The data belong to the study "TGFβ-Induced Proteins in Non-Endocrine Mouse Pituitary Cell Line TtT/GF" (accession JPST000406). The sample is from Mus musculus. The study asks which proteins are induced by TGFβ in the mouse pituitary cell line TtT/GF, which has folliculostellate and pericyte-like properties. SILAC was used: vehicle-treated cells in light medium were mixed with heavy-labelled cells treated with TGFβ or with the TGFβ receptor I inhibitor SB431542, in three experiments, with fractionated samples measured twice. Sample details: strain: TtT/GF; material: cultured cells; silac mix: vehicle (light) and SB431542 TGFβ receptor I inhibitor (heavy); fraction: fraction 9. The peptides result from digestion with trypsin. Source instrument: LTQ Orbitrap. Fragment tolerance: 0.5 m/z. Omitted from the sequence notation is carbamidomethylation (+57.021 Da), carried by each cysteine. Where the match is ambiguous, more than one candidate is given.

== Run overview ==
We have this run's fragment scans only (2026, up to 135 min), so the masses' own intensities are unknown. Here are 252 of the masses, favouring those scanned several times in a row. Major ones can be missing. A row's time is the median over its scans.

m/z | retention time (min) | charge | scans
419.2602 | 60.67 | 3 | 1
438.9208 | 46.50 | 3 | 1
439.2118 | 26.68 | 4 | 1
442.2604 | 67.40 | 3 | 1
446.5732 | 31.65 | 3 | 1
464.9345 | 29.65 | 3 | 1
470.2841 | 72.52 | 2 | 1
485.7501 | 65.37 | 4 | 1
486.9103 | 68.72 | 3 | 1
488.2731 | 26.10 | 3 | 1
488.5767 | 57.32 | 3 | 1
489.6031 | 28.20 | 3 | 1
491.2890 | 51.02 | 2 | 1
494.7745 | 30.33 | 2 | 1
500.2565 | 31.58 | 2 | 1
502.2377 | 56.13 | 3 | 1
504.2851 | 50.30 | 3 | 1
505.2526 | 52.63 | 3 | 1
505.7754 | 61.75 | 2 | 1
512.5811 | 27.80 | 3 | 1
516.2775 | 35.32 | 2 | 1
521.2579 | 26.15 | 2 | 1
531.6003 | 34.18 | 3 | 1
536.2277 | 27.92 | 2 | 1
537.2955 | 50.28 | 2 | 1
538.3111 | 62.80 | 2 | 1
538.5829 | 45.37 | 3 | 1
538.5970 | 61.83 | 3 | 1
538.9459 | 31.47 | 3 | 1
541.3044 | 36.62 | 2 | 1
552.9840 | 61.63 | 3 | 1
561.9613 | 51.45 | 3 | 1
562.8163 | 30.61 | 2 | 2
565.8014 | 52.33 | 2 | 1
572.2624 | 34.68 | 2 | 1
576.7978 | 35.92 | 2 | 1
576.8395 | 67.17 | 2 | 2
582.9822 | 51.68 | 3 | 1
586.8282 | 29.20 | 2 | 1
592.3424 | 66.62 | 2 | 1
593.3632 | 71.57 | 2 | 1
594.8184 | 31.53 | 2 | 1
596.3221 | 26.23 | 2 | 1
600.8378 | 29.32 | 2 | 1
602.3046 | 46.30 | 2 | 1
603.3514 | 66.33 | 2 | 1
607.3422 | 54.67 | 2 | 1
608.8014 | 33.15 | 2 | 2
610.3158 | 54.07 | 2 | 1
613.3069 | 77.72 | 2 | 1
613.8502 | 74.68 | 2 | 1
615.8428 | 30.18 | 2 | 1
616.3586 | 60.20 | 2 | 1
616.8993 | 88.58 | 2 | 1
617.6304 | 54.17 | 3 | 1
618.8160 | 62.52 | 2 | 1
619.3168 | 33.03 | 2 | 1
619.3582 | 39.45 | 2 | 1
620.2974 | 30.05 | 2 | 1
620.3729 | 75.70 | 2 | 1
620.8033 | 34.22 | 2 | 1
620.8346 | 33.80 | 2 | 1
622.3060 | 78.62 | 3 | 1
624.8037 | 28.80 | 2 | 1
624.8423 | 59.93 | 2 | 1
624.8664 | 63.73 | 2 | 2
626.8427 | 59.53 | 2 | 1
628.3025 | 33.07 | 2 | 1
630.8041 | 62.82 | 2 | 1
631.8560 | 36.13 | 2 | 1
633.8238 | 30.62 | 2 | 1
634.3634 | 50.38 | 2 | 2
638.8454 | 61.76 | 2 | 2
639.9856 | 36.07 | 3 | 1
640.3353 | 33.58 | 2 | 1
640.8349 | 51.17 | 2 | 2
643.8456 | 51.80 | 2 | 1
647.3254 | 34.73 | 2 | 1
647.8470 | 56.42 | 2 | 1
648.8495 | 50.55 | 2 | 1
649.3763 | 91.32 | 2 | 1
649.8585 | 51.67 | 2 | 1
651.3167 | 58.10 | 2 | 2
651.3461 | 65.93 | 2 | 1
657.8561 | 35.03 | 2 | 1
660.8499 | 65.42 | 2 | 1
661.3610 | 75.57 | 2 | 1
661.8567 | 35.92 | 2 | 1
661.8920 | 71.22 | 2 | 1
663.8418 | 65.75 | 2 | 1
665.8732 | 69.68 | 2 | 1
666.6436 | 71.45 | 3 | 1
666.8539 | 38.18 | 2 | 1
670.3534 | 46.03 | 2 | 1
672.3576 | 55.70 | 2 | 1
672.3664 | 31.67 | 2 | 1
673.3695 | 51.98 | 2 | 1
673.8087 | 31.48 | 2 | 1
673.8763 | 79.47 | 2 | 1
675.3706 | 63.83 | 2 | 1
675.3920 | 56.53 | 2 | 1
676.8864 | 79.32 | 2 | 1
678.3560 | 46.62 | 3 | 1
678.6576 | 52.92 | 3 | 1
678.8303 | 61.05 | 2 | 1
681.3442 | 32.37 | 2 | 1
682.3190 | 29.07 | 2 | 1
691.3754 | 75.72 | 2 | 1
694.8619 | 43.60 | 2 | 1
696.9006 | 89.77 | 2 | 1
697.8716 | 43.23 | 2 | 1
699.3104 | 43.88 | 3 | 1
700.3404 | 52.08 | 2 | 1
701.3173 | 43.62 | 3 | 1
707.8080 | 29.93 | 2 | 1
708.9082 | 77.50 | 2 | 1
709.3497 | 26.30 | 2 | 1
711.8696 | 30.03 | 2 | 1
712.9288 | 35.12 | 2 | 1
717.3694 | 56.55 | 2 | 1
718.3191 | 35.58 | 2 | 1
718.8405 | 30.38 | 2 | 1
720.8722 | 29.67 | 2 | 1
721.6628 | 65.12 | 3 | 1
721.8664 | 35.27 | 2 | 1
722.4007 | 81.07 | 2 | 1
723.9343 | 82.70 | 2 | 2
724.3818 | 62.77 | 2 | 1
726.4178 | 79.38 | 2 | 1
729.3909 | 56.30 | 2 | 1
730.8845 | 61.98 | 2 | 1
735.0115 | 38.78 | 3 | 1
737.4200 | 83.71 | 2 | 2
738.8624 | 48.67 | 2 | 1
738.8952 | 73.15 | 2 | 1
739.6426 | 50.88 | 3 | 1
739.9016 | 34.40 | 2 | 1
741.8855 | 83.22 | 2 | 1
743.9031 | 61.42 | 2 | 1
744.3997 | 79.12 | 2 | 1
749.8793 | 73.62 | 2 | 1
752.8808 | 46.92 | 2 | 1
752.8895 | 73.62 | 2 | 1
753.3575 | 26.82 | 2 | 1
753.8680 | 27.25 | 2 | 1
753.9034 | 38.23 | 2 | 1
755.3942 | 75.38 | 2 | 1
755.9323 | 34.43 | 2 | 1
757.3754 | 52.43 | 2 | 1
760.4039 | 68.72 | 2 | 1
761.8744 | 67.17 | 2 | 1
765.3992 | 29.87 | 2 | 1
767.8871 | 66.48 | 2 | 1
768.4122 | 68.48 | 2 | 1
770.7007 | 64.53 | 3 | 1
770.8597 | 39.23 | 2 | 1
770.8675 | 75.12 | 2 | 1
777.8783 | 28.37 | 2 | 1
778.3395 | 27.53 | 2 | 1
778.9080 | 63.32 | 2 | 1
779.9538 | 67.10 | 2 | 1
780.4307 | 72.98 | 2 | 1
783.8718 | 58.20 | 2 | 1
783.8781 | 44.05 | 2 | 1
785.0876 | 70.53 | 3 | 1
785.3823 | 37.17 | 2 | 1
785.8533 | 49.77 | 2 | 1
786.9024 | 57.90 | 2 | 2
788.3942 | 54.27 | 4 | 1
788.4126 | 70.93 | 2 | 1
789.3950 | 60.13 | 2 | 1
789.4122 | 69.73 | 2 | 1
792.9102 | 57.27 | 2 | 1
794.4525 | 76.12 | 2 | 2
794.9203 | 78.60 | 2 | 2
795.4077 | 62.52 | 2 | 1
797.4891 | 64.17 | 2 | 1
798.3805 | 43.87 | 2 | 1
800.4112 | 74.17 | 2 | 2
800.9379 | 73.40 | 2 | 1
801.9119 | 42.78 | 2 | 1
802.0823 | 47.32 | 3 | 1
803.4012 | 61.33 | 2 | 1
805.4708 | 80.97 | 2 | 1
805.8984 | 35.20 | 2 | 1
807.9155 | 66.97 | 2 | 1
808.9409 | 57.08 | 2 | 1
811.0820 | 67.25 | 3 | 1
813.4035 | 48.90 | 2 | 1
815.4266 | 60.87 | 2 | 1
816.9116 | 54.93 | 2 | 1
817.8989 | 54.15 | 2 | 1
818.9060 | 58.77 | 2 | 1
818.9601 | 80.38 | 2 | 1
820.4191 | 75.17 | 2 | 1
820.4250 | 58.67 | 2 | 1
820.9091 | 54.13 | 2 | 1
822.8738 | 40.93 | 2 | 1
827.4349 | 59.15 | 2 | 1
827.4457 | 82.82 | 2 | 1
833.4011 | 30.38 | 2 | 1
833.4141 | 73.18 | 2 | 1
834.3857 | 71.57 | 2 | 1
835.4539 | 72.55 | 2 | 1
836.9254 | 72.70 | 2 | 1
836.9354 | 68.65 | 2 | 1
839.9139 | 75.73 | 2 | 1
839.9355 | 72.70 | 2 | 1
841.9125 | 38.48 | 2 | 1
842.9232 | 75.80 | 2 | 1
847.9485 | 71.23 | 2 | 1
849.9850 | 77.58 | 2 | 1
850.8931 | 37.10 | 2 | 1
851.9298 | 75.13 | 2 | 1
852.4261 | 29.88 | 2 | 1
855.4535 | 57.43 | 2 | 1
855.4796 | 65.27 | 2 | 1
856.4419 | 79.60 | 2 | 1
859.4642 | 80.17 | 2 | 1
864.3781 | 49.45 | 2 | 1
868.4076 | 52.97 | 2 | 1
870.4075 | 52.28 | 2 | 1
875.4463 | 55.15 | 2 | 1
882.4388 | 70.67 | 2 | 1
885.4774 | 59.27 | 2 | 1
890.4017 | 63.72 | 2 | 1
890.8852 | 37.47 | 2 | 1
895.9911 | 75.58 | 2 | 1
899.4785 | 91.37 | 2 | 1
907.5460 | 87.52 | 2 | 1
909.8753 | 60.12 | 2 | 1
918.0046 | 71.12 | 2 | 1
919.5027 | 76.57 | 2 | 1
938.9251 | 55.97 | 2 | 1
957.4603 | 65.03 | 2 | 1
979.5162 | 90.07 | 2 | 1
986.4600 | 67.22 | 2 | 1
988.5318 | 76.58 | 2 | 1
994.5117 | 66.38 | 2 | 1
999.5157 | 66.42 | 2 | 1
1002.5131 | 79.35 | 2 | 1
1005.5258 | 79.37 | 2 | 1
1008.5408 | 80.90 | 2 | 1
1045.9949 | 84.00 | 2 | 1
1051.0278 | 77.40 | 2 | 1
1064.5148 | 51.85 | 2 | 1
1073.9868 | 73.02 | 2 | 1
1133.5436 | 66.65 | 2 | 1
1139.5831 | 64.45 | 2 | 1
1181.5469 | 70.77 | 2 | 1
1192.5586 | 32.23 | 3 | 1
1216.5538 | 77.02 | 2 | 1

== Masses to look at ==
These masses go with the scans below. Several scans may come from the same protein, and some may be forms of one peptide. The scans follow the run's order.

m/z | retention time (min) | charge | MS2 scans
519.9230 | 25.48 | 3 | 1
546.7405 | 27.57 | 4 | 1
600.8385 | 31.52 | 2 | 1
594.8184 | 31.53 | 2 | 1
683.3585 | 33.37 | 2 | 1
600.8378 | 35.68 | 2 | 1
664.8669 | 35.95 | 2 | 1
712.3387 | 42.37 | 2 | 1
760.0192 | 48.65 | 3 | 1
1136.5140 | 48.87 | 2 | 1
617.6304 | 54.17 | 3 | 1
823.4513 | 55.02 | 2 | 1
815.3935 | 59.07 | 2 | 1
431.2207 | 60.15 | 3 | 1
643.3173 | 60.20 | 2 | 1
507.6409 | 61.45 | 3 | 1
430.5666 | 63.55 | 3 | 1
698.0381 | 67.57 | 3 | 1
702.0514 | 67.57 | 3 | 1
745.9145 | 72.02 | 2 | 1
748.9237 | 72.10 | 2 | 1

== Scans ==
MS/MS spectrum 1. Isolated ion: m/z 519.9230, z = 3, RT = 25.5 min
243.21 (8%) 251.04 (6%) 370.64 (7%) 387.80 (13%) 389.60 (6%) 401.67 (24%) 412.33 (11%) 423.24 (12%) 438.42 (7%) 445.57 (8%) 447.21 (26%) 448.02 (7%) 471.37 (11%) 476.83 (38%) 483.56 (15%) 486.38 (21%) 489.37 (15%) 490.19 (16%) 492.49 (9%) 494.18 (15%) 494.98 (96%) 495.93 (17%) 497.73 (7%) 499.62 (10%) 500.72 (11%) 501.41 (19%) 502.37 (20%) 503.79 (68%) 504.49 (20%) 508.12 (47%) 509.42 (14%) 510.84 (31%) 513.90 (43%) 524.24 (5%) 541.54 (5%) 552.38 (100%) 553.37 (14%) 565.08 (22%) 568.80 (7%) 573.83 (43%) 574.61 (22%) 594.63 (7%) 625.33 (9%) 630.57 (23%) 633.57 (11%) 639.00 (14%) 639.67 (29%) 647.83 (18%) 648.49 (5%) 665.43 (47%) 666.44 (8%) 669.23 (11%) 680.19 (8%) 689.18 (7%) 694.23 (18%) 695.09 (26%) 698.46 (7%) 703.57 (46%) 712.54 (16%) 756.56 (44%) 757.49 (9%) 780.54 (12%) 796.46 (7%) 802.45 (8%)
Best candidate: R(+6)MEELHSQEMQK(+6)
Est. probability: 99%
Protein: Splicing factor, proline- and glutamine-rich (Sfpq, Q8VIJ6)
Annotated peaks: 412.33 [y3], 423.24 [b3], 438.42 [y7-H2O++], 445.57 [b7++], 447.21 [y7++], 503.79 [y8++], 509.42 [b8++], 541.54 [y4], 552.38 [b4], 553.37 [b4 isotope], 573.83 [b9++], 639.67 [b10++], 648.49 [b5-NH3], 665.43 [b5], 666.44 [b5 isotope], 669.23 [y5], 698.46 [y11++], 703.57 [b11++], 756.56 [y6], 757.49 [y6 isotope], 802.45 [b6]

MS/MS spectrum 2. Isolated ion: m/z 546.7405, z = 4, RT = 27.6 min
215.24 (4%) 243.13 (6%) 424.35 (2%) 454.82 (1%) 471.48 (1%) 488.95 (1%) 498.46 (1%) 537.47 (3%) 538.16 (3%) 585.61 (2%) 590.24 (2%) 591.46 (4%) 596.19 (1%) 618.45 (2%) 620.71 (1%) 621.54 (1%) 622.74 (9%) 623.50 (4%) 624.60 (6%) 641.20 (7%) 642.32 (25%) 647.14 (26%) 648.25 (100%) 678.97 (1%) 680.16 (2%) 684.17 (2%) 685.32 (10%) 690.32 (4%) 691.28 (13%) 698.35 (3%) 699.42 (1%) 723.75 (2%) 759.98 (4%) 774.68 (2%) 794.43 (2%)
Best candidate: LEAVSHTSDMHCGYGDSPSK(+6)
Est. probability: 99%
Protein: Adenylyl cyclase-associated protein 1 (Cap1, P40124)
Annotated peaks: 215.24 [a2], 243.13 [b2], 591.46 [y16+++], 622.74 [y11++], 624.60 [y17+++], 642.32 [y18-H2O+++ or y18-NH3+++], 648.25 [y18+++], 691.28 [y19+++], 774.68 [y14++]

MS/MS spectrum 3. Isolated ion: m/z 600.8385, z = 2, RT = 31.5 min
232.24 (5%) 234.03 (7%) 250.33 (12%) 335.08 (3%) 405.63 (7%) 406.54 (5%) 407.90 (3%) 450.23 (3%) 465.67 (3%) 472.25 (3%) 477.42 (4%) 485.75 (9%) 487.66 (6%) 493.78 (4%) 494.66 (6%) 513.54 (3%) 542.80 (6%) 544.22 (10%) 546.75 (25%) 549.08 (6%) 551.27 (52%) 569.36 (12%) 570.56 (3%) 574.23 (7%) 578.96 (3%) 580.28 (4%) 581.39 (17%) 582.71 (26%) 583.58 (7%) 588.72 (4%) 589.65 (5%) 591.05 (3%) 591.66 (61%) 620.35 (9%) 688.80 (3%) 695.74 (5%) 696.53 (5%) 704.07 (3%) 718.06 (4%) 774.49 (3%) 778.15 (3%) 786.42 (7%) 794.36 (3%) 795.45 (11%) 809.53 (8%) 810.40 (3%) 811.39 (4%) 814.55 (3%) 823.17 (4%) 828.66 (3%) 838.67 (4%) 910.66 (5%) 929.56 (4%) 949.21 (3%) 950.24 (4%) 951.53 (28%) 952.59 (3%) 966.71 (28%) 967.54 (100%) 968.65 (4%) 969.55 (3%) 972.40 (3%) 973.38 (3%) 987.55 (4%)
Best candidate: VK(+6)GDVDMSLPK(+6)
Est. probability: 99%
Protein: AHNAK nucleoprotein (Ahnak, E9Q616)
Annotated peaks: 232.24 [y2-H2O], 250.33 [y2], 551.27 [y10++], 581.39 [y5], 591.66 [parent-H2O++], 620.35 [b6], 795.45 [y7], 951.53 [b9], 952.59 [b9 isotope], 967.54 [y9], 968.65 [y9 isotope]

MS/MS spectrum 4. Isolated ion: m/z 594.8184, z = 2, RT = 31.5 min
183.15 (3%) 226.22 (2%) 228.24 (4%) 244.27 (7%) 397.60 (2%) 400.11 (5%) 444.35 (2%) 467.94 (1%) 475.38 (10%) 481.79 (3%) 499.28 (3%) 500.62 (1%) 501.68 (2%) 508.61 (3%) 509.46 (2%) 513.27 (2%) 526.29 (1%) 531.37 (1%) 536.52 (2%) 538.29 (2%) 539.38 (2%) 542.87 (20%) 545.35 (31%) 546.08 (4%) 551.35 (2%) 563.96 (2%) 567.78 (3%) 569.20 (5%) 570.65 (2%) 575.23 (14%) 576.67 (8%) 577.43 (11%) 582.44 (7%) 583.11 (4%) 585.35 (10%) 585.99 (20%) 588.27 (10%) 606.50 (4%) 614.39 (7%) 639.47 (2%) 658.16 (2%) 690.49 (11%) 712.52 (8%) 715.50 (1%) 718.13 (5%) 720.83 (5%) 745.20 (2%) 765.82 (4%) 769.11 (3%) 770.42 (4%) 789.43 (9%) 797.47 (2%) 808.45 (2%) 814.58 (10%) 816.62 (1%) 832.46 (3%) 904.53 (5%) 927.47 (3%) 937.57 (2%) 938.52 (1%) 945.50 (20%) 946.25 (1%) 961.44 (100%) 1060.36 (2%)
Best candidate: VKGDVDMSLPK
Est. probability: 99%
Protein: AHNAK nucleoprotein (Ahnak, E9Q616)
Annotated peaks: 226.22 [y2-H2O], 228.24 [b2], 244.27 [y2], 444.35 [y4], 499.28 [b5], 545.35 [y10++], 575.23 [y5], 585.99 [parent-H2O++], 614.39 [b6], 690.49 [y6], 789.43 [y7], 832.46 [b8], 904.53 [y8], 927.47 [b9-H2O], 945.50 [b9], 961.44 [y9]

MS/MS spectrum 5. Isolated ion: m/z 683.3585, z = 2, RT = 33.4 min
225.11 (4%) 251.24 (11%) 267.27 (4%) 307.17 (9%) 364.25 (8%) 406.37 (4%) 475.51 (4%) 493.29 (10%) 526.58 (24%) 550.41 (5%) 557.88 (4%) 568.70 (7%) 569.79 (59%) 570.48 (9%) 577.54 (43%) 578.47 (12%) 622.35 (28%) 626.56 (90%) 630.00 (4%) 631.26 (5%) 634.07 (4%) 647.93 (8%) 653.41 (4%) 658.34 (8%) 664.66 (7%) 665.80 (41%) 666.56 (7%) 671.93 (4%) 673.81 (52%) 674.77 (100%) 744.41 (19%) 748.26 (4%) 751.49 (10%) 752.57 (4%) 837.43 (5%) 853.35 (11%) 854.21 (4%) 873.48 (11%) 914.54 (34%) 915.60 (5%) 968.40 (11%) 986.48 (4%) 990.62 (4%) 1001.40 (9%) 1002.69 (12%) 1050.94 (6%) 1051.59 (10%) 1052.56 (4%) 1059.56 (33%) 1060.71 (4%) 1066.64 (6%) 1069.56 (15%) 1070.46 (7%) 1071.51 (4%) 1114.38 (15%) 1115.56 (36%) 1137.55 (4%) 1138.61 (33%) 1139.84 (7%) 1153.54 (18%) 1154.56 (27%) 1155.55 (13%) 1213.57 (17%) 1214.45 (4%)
Best candidate: NISHYEEQLVK(+6)
Est. probability: 99%
Protein: cAMP-dependent protein kinase type II-alpha regulatory subunit (Prkar2a, P12367)
Annotated peaks: 493.29 [y4], 526.58 [y8++], 569.79 [y9++], 622.35 [y5], 626.56 [y10++], 674.77 [parent-H2O++], 744.41 [b6], 751.49 [y6], 752.57 [y6 isotope], 873.48 [b7], 914.54 [y7], 915.60 [y7 isotope], 1001.40 [b8], 1051.59 [y8], 1052.56 [y8 isotope], 1114.38 [b9], 1138.61 [y9], 1213.57 [b10], 1214.45 [b10 isotope]

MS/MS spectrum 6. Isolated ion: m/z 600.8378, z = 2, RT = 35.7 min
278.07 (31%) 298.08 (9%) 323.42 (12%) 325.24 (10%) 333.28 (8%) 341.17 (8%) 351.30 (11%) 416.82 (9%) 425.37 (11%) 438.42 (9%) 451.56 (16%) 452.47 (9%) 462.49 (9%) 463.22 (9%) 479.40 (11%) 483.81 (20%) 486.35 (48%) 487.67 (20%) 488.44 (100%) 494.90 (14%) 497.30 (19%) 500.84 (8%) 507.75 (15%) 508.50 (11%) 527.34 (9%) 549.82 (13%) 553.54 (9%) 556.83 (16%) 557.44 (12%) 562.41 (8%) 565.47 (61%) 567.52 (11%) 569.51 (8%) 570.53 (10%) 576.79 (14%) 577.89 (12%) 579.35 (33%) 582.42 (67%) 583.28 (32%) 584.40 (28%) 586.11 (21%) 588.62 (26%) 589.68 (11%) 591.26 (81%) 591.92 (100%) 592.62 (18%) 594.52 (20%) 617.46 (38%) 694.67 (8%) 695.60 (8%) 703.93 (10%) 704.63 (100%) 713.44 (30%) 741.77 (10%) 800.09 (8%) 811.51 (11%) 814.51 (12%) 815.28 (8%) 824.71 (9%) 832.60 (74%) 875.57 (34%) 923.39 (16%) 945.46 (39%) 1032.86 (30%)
Best candidate: APSLQSEPLPR(+6)
Est. probability: 99%
Protein: Rab3 GTPase-activating protein non-catalytic subunit (Rab3gap2, Q8BMG7)
Annotated peaks: 278.07 [y2], 341.17 [a4], 351.30 [b4-H2O], 416.82 [y7++], 479.40 [b5-H2O], 488.44 [y4], 497.30 [b5], 565.47 [y10++], 591.92 [parent-H2O++], 617.46 [y5], 704.63 [y6], 713.44 [b7], 814.51 [y7-H2O], 832.60 [y7], 923.39 [b9], 945.46 [y8]

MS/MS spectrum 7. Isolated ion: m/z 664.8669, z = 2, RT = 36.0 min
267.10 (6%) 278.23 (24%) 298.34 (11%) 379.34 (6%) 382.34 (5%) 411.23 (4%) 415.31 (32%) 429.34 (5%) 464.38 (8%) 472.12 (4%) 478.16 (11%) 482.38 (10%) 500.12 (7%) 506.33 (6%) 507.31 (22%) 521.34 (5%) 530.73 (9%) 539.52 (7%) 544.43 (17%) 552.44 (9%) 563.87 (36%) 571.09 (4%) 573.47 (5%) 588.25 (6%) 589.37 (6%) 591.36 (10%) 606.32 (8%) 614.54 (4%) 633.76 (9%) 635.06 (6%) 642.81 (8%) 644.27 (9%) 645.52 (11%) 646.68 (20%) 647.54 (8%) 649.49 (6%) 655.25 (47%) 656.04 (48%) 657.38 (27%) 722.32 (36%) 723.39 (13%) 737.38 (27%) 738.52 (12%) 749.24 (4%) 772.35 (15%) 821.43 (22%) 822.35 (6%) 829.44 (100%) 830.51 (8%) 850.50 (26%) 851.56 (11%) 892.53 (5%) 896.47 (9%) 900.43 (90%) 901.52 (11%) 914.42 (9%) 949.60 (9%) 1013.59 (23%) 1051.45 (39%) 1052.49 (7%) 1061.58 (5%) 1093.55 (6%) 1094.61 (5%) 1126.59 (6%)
Best candidate: TTLLAGDIEHPR(+6)
Est. probability: 99%
Protein: Prolow-density lipoprotein receptor-related protein 1 (Lrp1, Q91ZX7)
Annotated peaks: 278.23 [y2], 411.23 [b4-H2O], 415.31 [y3], 429.34 [b4], 482.38 [b5-H2O], 507.31 [y9++], 544.43 [y4], 563.87 [y10++], 614.54 [y11++], 656.04 [parent-H2O++], 657.38 [y5], 772.35 [y6], 829.44 [y7], 830.51 [y7 isotope], 896.47 [b9-H2O], 900.43 [y8], 901.52 [y8 isotope], 914.42 [b9], 1013.59 [y9], 1051.45 [b10], 1052.49 [b10 isotope], 1126.59 [y10]

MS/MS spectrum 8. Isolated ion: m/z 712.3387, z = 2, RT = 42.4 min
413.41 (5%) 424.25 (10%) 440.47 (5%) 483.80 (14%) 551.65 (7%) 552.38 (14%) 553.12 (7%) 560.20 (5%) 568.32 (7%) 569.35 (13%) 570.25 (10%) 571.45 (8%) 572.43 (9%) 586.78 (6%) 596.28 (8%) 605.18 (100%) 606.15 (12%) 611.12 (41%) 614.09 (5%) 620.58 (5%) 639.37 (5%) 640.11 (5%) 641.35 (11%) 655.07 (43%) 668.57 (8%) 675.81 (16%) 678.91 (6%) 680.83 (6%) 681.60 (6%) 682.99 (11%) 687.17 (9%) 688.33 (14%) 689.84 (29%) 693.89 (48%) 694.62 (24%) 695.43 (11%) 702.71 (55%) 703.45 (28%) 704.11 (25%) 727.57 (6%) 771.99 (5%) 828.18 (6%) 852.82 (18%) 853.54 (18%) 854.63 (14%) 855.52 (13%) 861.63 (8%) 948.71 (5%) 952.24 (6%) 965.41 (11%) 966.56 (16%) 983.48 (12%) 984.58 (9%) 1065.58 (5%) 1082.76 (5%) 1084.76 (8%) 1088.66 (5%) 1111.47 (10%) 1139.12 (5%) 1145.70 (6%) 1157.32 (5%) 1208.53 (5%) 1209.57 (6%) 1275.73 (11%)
Best candidate: DVAGDIFHQQCK(+6)
Est. probability: 99%
Protein: Glucose-6-phosphate 1-dehydrogenase X (G6pdx, Q00612)
Annotated peaks: 424.25 [y3-NH3], 552.38 [y4-NH3], 569.35 [y4], 605.18 [y10++], 655.07 [y11++], 688.33 [y5-H2O], 703.45 [parent-H2O++], 853.54 [y6], 965.41 [b9-H2O], 966.56 [y7], 983.48 [b9], 984.58 [b9 isotope], 1111.47 [b10], 1209.57 [y10]

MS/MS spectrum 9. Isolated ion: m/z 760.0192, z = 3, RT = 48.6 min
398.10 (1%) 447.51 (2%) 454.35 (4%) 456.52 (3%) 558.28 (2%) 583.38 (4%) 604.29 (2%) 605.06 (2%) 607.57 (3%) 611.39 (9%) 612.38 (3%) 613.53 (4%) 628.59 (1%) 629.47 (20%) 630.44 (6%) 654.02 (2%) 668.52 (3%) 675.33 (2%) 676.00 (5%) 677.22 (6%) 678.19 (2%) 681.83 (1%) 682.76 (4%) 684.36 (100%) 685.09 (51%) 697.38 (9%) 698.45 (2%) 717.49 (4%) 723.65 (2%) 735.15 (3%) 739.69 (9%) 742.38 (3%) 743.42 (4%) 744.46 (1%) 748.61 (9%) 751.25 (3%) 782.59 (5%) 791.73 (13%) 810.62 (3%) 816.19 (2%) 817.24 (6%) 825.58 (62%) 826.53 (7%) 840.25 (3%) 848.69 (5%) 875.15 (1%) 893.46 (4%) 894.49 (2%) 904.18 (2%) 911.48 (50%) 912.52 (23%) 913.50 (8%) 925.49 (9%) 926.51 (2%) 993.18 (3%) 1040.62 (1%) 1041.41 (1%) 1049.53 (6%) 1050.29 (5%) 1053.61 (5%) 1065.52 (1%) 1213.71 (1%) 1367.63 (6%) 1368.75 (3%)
Best candidate: SGFHTVPGQPGCQDINECLR(+6)
Est. probability: 99%
Protein: Prolow-density lipoprotein receptor-related protein 1 (Lrp1, Q91ZX7)
Annotated peaks: 454.35 [y3], 583.38 [y4], 611.39 [b6-H2O], 612.38 [b6-H2O isotope], 613.53 [b12++], 629.47 [b6], 630.44 [b6 isotope], 684.36 [y11++], 697.38 [y5], 698.45 [y5 isotope], 739.69 [y12-H2O++ or y12-NH3++], 748.61 [y12++], 791.73 [b15++], 825.58 [y14++], 893.46 [b9-H2O], 894.49 [b9-H2O isotope], 911.48 [b9], 912.52 [b9 isotope], 925.49 [y7], 926.51 [y7 isotope], 993.18 [b18++], 1049.53 [b19++], 1053.61 [y8], 1065.52 [b11], 1367.63 [y11], 1368.75 [y11 isotope]

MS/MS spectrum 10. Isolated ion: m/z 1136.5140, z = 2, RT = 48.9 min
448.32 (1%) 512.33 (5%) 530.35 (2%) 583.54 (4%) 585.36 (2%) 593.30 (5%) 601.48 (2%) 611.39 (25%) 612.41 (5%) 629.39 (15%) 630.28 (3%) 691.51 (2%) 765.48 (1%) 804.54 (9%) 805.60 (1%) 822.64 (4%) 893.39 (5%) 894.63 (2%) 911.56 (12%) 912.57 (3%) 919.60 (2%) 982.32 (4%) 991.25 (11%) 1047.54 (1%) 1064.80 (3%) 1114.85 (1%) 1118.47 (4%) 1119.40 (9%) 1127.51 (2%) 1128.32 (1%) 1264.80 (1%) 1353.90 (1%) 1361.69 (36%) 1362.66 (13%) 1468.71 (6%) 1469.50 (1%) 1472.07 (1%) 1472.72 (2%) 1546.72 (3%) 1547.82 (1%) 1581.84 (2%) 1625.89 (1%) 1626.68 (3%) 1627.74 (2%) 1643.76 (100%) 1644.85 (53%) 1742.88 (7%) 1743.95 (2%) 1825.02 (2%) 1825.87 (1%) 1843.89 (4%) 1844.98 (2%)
Against scan 9, this peptide measures about 6.02 Da lighter. Recurring here: that scan's b6 and b9. Shifted by that mass, divided by the ion's charge: that scan's y3 to 448.32, y5 to 691.51, y7 to 919.60, y11 to 1361.69, y14++ to 822.64.
Best candidate: SGFHTVPGQPGCQDINECLR
Est. probability: 99%
Protein: Prolow-density lipoprotein receptor-related protein 1 (Lrp1, Q91ZX7)
Annotated peaks: 448.32 [y3], 512.33 [b5-H2O], 530.35 [b5], 611.39 [b6-H2O], 612.41 [b6-H2O isotope], 629.39 [b6], 630.28 [b6 isotope], 691.51 [y5], 765.48 [b8-H2O], 804.54 [y6], 805.60 [y6 isotope], 822.64 [y14++], 893.39 [b9-H2O], 911.56 [b9], 912.57 [b9 isotope], 919.60 [y7], 991.25 [y17++], 1064.80 [y18++], 1127.51 [parent-H2O++], 1361.69 [y11], 1362.66 [y11 isotope], 1468.71 [b14], 1546.72 [y13], 1547.82 [y13 isotope], 1581.84 [b15], 1626.68 [y14-NH3], 1627.74 [y14-NH3 isotope], 1643.76 [y14], 1644.85 [y14 isotope], 1742.88 [y15], 1743.95 [y15 isotope], 1843.89 [y16], 1844.98 [y16 isotope]

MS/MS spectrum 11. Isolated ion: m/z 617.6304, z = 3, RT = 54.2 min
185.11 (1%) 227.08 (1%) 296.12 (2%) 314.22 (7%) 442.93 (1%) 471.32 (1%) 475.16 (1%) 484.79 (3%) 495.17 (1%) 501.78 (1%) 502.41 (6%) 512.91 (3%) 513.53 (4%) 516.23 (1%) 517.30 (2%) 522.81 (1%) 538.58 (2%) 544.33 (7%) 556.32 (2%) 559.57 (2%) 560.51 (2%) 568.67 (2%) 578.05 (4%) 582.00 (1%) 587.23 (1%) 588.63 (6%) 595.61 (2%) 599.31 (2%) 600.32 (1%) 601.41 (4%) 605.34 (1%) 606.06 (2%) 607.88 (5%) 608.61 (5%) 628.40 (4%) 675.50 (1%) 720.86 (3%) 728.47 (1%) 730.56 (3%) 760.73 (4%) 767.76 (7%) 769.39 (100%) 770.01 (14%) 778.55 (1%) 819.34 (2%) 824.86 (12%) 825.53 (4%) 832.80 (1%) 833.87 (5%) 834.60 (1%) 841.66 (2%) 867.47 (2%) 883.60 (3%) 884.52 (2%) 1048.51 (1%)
Best candidate: SPEPGQTWTHEVFSSR(+6)
Est. probability: 99%
Protein: AHNAK nucleoprotein (Ahnak, E9Q616)
Annotated peaks: 296.12 [b3-H2O], 314.22 [b3], 484.79 [y8++], 502.41 [y4], 513.53 [y13+++], 578.05 [y9++], 601.41 [y5], 628.40 [y10++], 720.86 [y12++], 730.56 [y6], 769.39 [y13++], 824.86 [y14-H2O++], 833.87 [y14++], 867.47 [y7], 883.60 [b8], 884.52 [b8 isotope]

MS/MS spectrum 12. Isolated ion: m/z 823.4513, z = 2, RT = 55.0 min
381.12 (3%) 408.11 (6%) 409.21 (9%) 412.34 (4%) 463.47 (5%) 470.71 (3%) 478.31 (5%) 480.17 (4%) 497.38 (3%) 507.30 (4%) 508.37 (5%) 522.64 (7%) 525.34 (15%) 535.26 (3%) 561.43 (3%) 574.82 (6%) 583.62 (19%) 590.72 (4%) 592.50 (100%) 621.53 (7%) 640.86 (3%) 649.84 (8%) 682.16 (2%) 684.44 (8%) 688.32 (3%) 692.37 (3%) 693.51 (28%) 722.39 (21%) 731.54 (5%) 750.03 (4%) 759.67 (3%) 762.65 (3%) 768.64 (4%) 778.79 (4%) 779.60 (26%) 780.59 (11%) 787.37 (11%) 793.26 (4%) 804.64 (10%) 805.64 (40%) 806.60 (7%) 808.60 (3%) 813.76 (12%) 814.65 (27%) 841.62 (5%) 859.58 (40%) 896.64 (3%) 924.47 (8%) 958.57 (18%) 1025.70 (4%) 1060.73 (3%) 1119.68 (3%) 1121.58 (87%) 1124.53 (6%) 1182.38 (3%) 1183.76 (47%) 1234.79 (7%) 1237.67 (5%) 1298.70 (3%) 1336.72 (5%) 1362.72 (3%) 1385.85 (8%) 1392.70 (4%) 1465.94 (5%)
Best candidate: FLSDPQVHTVLVER(+6)
Est. probability: 99%
Protein: Cytoplasmic dynein 1 heavy chain 1 (Dync1h1, Q9JHU4)
Annotated peaks: 409.21 [y3], 583.62 [y10-H2O++], 592.50 [y10++], 621.53 [y5], 684.44 [y12-H2O++], 688.32 [b6], 693.51 [y12++], 722.39 [y6], 750.03 [y13++], 787.37 [b7], 814.65 [parent-H2O++], 841.62 [y7-H2O], 859.58 [y7], 924.47 [b8], 958.57 [y8], 1025.70 [b9], 1124.53 [b10], 1183.76 [y10], 1237.67 [b11], 1298.70 [y11], 1336.72 [b12], 1385.85 [y12], 1465.94 [b13]

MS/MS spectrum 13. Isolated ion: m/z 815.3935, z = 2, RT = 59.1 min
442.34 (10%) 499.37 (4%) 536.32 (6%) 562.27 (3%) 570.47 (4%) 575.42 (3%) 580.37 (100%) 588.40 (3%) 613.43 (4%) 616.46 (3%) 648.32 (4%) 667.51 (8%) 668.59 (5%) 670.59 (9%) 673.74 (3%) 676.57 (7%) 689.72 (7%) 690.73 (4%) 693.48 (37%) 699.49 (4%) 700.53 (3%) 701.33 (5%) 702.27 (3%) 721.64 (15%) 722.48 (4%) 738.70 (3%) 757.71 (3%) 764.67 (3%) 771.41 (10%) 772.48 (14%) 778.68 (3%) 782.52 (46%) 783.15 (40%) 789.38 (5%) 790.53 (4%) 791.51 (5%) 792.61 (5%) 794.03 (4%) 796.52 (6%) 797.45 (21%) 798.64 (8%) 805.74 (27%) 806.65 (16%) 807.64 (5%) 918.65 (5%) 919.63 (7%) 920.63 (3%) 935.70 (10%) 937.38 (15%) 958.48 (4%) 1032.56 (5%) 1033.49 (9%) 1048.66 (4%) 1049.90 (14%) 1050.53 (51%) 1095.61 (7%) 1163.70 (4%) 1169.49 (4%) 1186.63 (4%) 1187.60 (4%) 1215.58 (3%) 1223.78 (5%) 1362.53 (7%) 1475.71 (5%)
Best candidate: MFQQCLELPSQSR(+6)
Est. probability: 98%
Protein: Nck-associated protein 1 (Nckap1, P28660)
Annotated peaks: 562.27 [y5-H2O], 580.37 [y5], 693.48 [y6], 935.70 [y8], 937.38 [b7], 1032.56 [b8-H2O], 1033.49 [b8-NH3], 1050.53 [b8], 1095.61 [y9], 1223.78 [y10], 1362.53 [b11]

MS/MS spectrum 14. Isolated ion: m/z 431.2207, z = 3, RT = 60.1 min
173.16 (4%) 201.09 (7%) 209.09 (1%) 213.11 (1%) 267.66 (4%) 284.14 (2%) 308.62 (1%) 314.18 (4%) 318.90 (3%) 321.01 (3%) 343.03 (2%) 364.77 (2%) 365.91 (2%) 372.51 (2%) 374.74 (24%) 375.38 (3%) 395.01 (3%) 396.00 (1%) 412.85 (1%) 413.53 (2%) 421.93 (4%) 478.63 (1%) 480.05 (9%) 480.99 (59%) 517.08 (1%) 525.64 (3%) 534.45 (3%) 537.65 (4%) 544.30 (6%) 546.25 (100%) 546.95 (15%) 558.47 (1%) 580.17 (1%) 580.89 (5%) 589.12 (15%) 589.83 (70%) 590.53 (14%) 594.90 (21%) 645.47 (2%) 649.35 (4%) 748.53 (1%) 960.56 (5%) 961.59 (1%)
Best candidate: ISMPDVDLHMK(+6)
Est. probability: 99%
Protein: AHNAK nucleoprotein (Ahnak, E9Q616)
Annotated peaks: 173.16 [a2], 201.09 [b2], 267.66 [y4++], 314.18 [b3-H2O], 321.01 [y8+++], 364.77 [y9+++], 374.74 [y6++], 480.99 [y8++], 534.45 [y4], 544.30 [b5], 546.25 [y9++], 580.89 [y10-H2O++], 589.83 [y10++], 649.35 [y5], 960.56 [y8], 961.59 [y8 isotope]

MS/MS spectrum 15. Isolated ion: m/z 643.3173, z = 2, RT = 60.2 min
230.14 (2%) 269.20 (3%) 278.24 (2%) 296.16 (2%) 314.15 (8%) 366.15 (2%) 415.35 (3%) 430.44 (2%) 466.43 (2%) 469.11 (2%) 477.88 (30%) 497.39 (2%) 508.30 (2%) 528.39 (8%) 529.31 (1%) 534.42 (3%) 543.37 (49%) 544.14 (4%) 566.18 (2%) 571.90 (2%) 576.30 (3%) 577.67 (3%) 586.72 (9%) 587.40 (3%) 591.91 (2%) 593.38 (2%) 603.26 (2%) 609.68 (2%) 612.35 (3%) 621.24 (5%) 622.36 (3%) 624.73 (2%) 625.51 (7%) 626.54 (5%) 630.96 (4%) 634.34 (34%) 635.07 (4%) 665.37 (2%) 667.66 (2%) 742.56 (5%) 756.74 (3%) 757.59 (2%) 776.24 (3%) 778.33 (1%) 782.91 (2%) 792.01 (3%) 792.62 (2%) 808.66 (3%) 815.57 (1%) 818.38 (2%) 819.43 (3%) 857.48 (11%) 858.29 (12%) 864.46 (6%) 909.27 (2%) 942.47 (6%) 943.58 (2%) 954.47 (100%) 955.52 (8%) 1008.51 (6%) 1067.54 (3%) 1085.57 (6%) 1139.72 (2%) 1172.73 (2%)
Against scan 14, the neutral mass is about 6.02 Da lighter. Shifted by that mass, divided by the ion's charge: that scan's y4 to 528.39, y8 to 954.47, y8++ to 477.88, y9++ to 543.37, y10++ to 586.72.
Best candidate: ISMPDVDLHMK
Est. probability: 99%
Protein: AHNAK nucleoprotein (Ahnak, E9Q616)
Annotated peaks: 278.24 [y2], 314.15 [b3-H2O], 415.35 [y3], 477.88 [y8++], 528.39 [y4], 529.31 [y4 isotope], 543.37 [y9++], 586.72 [y10++], 634.34 [parent-H2O++], 742.56 [y6], 857.48 [y7], 954.47 [y8], 955.52 [y8 isotope], 1008.51 [b9], 1067.54 [y9-H2O], 1085.57 [y9], 1139.72 [b10]

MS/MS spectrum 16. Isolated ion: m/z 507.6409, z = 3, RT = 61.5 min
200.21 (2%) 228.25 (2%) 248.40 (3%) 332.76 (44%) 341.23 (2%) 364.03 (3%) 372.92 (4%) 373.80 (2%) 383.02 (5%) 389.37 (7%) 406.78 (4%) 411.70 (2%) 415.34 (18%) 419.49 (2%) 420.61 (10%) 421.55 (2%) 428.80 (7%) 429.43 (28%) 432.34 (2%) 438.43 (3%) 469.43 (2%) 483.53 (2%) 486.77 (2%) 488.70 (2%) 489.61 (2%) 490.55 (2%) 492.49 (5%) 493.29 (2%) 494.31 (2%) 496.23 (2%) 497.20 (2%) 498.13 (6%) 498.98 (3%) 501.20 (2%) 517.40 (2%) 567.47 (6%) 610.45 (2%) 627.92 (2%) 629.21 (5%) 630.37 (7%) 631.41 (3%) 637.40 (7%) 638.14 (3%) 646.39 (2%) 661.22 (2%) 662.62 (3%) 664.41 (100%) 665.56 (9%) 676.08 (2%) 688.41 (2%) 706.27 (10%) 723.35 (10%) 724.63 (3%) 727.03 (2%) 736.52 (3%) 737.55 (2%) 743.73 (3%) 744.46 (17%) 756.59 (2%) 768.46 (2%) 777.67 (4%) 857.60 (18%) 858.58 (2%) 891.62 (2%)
Best candidate: LK(+6)GPDINLPEVSVK(+6)
Est. probability: 99%
Protein: AHNAK nucleoprotein (Ahnak, E9Q616)
Annotated peaks: 248.40 [b2], 332.76 [y6++], 372.92 [b7++], 389.37 [y7++], 420.61 [b8-H2O++], 429.43 [b8++], 438.43 [y4], 517.40 [b5], 567.47 [y5], 630.37 [b6], 631.41 [b6 isotope], 637.40 [y12++], 664.41 [y6], 665.56 [y6 isotope], 744.46 [b7], 777.67 [y7], 857.60 [b8], 858.58 [b8 isotope]

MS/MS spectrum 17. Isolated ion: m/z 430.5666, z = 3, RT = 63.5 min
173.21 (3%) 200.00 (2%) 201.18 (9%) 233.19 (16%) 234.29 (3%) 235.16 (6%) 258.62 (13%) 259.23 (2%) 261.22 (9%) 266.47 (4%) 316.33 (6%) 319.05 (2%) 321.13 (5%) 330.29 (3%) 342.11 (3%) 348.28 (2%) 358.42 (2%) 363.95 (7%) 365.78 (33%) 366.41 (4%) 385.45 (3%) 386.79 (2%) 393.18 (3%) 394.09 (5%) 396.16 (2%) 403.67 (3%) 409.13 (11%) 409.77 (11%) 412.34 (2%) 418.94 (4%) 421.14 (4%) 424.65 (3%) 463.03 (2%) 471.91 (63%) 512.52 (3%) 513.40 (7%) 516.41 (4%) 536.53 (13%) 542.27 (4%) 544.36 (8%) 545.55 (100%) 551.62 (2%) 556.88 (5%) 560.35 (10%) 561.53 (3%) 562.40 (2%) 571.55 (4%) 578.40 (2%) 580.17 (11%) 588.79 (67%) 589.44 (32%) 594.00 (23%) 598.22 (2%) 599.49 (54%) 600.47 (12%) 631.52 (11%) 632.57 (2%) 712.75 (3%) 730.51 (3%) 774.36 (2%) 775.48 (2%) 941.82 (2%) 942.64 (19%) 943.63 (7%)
Best candidate: ISM(ox)PDVDLHIK(+6)
Est. probability: 50%
Other contenders: ISM(ox)PDVDLHLK(+6) (prob. 50%)
Protein: AHNAK nucleoprotein (Ahnak, E9Q616)
Annotated peaks for the first candidate: 173.21 [a2], 201.18 [b2], 258.62 [y4++], 316.33 [y5++], 348.28 [b3], 365.78 [y6++], 471.91 [y8++], 516.41 [y4], 536.53 [y9-H2O++], 545.55 [y9++], 560.35 [b5], 561.53 [b5 isotope], 580.17 [y10-H2O++], 588.79 [y10++], 631.52 [y5], 632.57 [y5 isotope], 730.51 [y6], 774.36 [b7], 942.64 [y8], 943.63 [y8 isotope]

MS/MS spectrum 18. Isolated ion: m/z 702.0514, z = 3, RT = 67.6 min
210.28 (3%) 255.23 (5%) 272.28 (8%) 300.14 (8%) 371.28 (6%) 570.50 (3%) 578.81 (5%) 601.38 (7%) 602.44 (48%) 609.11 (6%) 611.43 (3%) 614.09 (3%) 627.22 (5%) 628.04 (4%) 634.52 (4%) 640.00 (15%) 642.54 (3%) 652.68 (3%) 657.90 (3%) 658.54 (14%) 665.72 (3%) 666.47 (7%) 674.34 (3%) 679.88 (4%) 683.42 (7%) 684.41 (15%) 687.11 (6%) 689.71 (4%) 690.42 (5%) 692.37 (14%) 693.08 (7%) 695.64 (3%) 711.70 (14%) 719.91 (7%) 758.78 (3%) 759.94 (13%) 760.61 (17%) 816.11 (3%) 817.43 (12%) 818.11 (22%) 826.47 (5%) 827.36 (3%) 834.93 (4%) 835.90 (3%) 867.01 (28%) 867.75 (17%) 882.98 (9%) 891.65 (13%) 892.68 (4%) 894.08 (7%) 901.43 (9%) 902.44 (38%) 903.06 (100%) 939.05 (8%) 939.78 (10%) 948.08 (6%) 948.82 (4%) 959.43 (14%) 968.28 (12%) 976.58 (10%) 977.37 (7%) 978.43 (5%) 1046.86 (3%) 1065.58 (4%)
Best candidate: WLAVDHENVR(+6)PDMVLLGK(+6)
Est. probability: 99%
Protein: Ornithine aminotransferase, mitochondrial (Oat, P29758)
Annotated peaks: 210.28 [y2], 300.14 [b2], 371.28 [b3], 570.50 [y10++], 602.44 [y16+++], 640.00 [y17+++], 666.47 [y6], 692.37 [y12++], 719.91 [b12++], 760.61 [y13++], 818.11 [y14++], 834.93 [b14++], 867.75 [y15++], 891.65 [b15++], 903.06 [y16++], 948.08 [b16++], 959.43 [y17++], 976.58 [b17++]

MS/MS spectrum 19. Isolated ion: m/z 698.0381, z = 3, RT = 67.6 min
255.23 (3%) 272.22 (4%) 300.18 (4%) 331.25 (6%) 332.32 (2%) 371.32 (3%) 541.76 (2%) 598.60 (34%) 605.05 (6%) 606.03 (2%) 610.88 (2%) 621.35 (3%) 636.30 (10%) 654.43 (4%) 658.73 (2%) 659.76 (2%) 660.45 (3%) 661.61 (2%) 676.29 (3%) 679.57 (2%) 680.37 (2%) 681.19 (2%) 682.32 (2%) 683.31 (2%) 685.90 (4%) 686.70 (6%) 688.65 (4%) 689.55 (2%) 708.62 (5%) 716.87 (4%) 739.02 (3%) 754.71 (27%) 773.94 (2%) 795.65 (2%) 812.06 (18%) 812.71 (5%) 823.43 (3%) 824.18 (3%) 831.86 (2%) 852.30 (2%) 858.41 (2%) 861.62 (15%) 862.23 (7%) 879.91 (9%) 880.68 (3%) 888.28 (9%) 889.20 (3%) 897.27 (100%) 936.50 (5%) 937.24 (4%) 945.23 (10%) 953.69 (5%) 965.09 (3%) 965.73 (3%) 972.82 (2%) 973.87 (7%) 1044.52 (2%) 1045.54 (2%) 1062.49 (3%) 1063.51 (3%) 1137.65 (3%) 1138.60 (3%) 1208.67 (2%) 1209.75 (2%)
Compared with scan 18, this peptide measures about 12.04 Da lighter. The peaks in common include that scan's b3. Shifted by that mass, divided by the ion's charge: that scan's y12++ to 685.90, y13++ to 754.71, y14++ to 812.06, y15++ to 861.62, y16++ to 897.27.
Best candidate: WLAVDHENVRPDMVLLGK
Est. probability: 99%
Protein: Ornithine aminotransferase, mitochondrial (Oat, P29758)
Annotated peaks: 272.22 [a2], 371.32 [b3], 598.60 [y16+++], 621.35 [y11++], 636.30 [y17+++], 660.45 [y6], 685.90 [y12++], 716.87 [b12++], 754.71 [y13++], 812.06 [y14++], 861.62 [y15++], 879.91 [b15-NH3++ or b15-H2O++], 888.28 [b15++ or y16-H2O++], 897.27 [y16++], 945.23 [b16++], 953.69 [y17++]

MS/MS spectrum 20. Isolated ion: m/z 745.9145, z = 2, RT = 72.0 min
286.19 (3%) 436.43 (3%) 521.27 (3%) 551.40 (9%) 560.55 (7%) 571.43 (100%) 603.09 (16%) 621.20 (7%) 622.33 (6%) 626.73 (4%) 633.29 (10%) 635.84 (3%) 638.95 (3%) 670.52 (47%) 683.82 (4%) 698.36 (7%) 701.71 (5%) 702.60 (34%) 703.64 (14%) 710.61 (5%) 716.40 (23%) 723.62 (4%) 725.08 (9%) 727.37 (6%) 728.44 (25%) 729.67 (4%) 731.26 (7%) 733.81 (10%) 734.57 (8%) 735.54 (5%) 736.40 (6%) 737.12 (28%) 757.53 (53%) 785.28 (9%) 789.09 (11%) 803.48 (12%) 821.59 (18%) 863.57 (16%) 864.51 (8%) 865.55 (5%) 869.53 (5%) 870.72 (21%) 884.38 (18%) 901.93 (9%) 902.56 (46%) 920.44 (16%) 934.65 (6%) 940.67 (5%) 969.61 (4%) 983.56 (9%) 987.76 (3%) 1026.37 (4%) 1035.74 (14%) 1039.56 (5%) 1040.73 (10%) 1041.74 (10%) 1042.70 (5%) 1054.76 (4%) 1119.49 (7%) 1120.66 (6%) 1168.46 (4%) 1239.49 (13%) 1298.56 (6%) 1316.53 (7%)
Best candidate: SYSVALLSVPEAVR
Est. probability: 99%
Protein: Chondroitin sulfate proteoglycan 4 (Cspg4, Q8VHY0)
Annotated peaks: 571.43 [y5], 670.52 [y6], 702.60 [y13++], 716.40 [b7-H2O], 737.12 [parent-H2O++], 757.53 [y7], 803.48 [b8-H2O], 821.59 [b8], 870.72 [y8], 902.56 [b9-H2O], 920.44 [b9], 983.56 [y9], 1054.76 [y10]

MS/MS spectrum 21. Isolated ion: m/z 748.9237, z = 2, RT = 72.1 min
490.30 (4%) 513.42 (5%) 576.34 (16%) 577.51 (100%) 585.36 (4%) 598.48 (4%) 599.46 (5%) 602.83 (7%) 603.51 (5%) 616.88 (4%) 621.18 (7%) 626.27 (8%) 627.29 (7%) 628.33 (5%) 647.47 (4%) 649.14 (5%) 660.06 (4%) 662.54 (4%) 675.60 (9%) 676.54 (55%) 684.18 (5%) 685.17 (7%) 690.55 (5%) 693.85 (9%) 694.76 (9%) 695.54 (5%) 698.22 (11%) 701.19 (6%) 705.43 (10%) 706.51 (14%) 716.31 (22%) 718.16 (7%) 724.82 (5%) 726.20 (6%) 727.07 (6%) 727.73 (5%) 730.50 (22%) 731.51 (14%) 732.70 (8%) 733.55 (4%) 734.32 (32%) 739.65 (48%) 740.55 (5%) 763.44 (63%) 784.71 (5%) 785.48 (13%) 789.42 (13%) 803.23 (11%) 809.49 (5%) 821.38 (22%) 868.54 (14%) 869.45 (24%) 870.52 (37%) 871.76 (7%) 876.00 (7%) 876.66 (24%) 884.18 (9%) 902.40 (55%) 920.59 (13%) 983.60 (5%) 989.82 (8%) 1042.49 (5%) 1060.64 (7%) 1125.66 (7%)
Compared with scan 20, the neutral mass is about 6.02 Da heavier. The peaks in common include scan 20's b8 and b9. Shifted by that mass: scan 20's y5 to 577.51, y6 to 676.54, y7 to 763.44, y8 to 876.66, y10 to 1060.64.
Best candidate: SYSVALLSVPEAVR(+6)
Est. probability: 99%
Protein: Chondroitin sulfate proteoglycan 4 (Cspg4, Q8VHY0)
Annotated peaks: 490.30 [b5-H2O], 577.51 [y5], 603.51 [b6-H2O], 676.54 [y6], 705.43 [y13++], 706.51 [a7], 734.32 [b7], 739.65 [parent-H2O++], 763.44 [y7], 821.38 [b8], 876.66 [y8], 920.59 [b9], 1060.64 [y10]

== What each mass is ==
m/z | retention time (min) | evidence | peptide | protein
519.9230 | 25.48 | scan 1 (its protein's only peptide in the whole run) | R(+6)MEELHSQEMQK(+6) | Sfpq (rests on one peptide)
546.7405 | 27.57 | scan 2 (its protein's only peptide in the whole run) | LEAVSHTSDMHCGYGDSPSK(+6) | Cap1 (rests on one peptide)
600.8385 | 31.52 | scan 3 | VK(+6)GDVDMSLPK(+6) | Ahnak
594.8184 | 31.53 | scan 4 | VKGDVDMSLPK | Ahnak
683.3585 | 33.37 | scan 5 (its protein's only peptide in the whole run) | NISHYEEQLVK(+6) | Prkar2a (rests on one peptide)
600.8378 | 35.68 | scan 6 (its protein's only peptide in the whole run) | APSLQSEPLPR(+6) | Rab3gap2 (rests on one peptide)
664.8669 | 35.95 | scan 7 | TTLLAGDIEHPR(+6) | Lrp1
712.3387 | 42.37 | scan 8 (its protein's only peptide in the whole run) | DVAGDIFHQQCK(+6) | G6pdx (rests on one peptide)
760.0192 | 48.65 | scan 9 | SGFHTVPGQPGCQDINECLR(+6) | Lrp1
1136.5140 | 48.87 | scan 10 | SGFHTVPGQPGCQDINECLR | Lrp1
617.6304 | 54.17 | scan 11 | SPEPGQTWTHEVFSSR(+6) | Ahnak
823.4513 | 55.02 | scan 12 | FLSDPQVHTVLVER(+6) | Dync1h1
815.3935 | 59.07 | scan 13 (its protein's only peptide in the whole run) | MFQQCLELPSQSR(+6) | Nckap1 (rests on one peptide)
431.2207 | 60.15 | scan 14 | ISMPDVDLHMK(+6) | Ahnak
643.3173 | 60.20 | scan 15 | ISMPDVDLHMK | Ahnak
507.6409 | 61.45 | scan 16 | LK(+6)GPDINLPEVSVK(+6) | Ahnak
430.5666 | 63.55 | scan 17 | ISM(ox)PDVDLHIK(+6) (I or L uncertain) | Ahnak
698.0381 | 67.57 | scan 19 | WLAVDHENVRPDMVLLGK | Oat
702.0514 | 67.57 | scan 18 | WLAVDHENVR(+6)PDMVLLGK(+6) | Oat
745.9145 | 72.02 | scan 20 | SYSVALLSVPEAVR | Cspg4
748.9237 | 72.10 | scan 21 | SYSVALLSVPEAVR(+6) | Cspg4

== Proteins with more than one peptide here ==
- Scans 3, 4, 11, 14, 15, 16 and 17: 5 peptides of AHNAK nucleoprotein (Ahnak, E9Q616). These scans cover residues 94-109, 681-694, 698-708, 945-955 and 2833-2843 of its 5656 residues.
- Scans 7, 9 and 10: 2 peptides of Prolow-density lipoprotein receptor-related protein 1 (Lrp1, Q91ZX7). These scans cover residues 1380-1391 and 3812-3831 of its 4545 residues.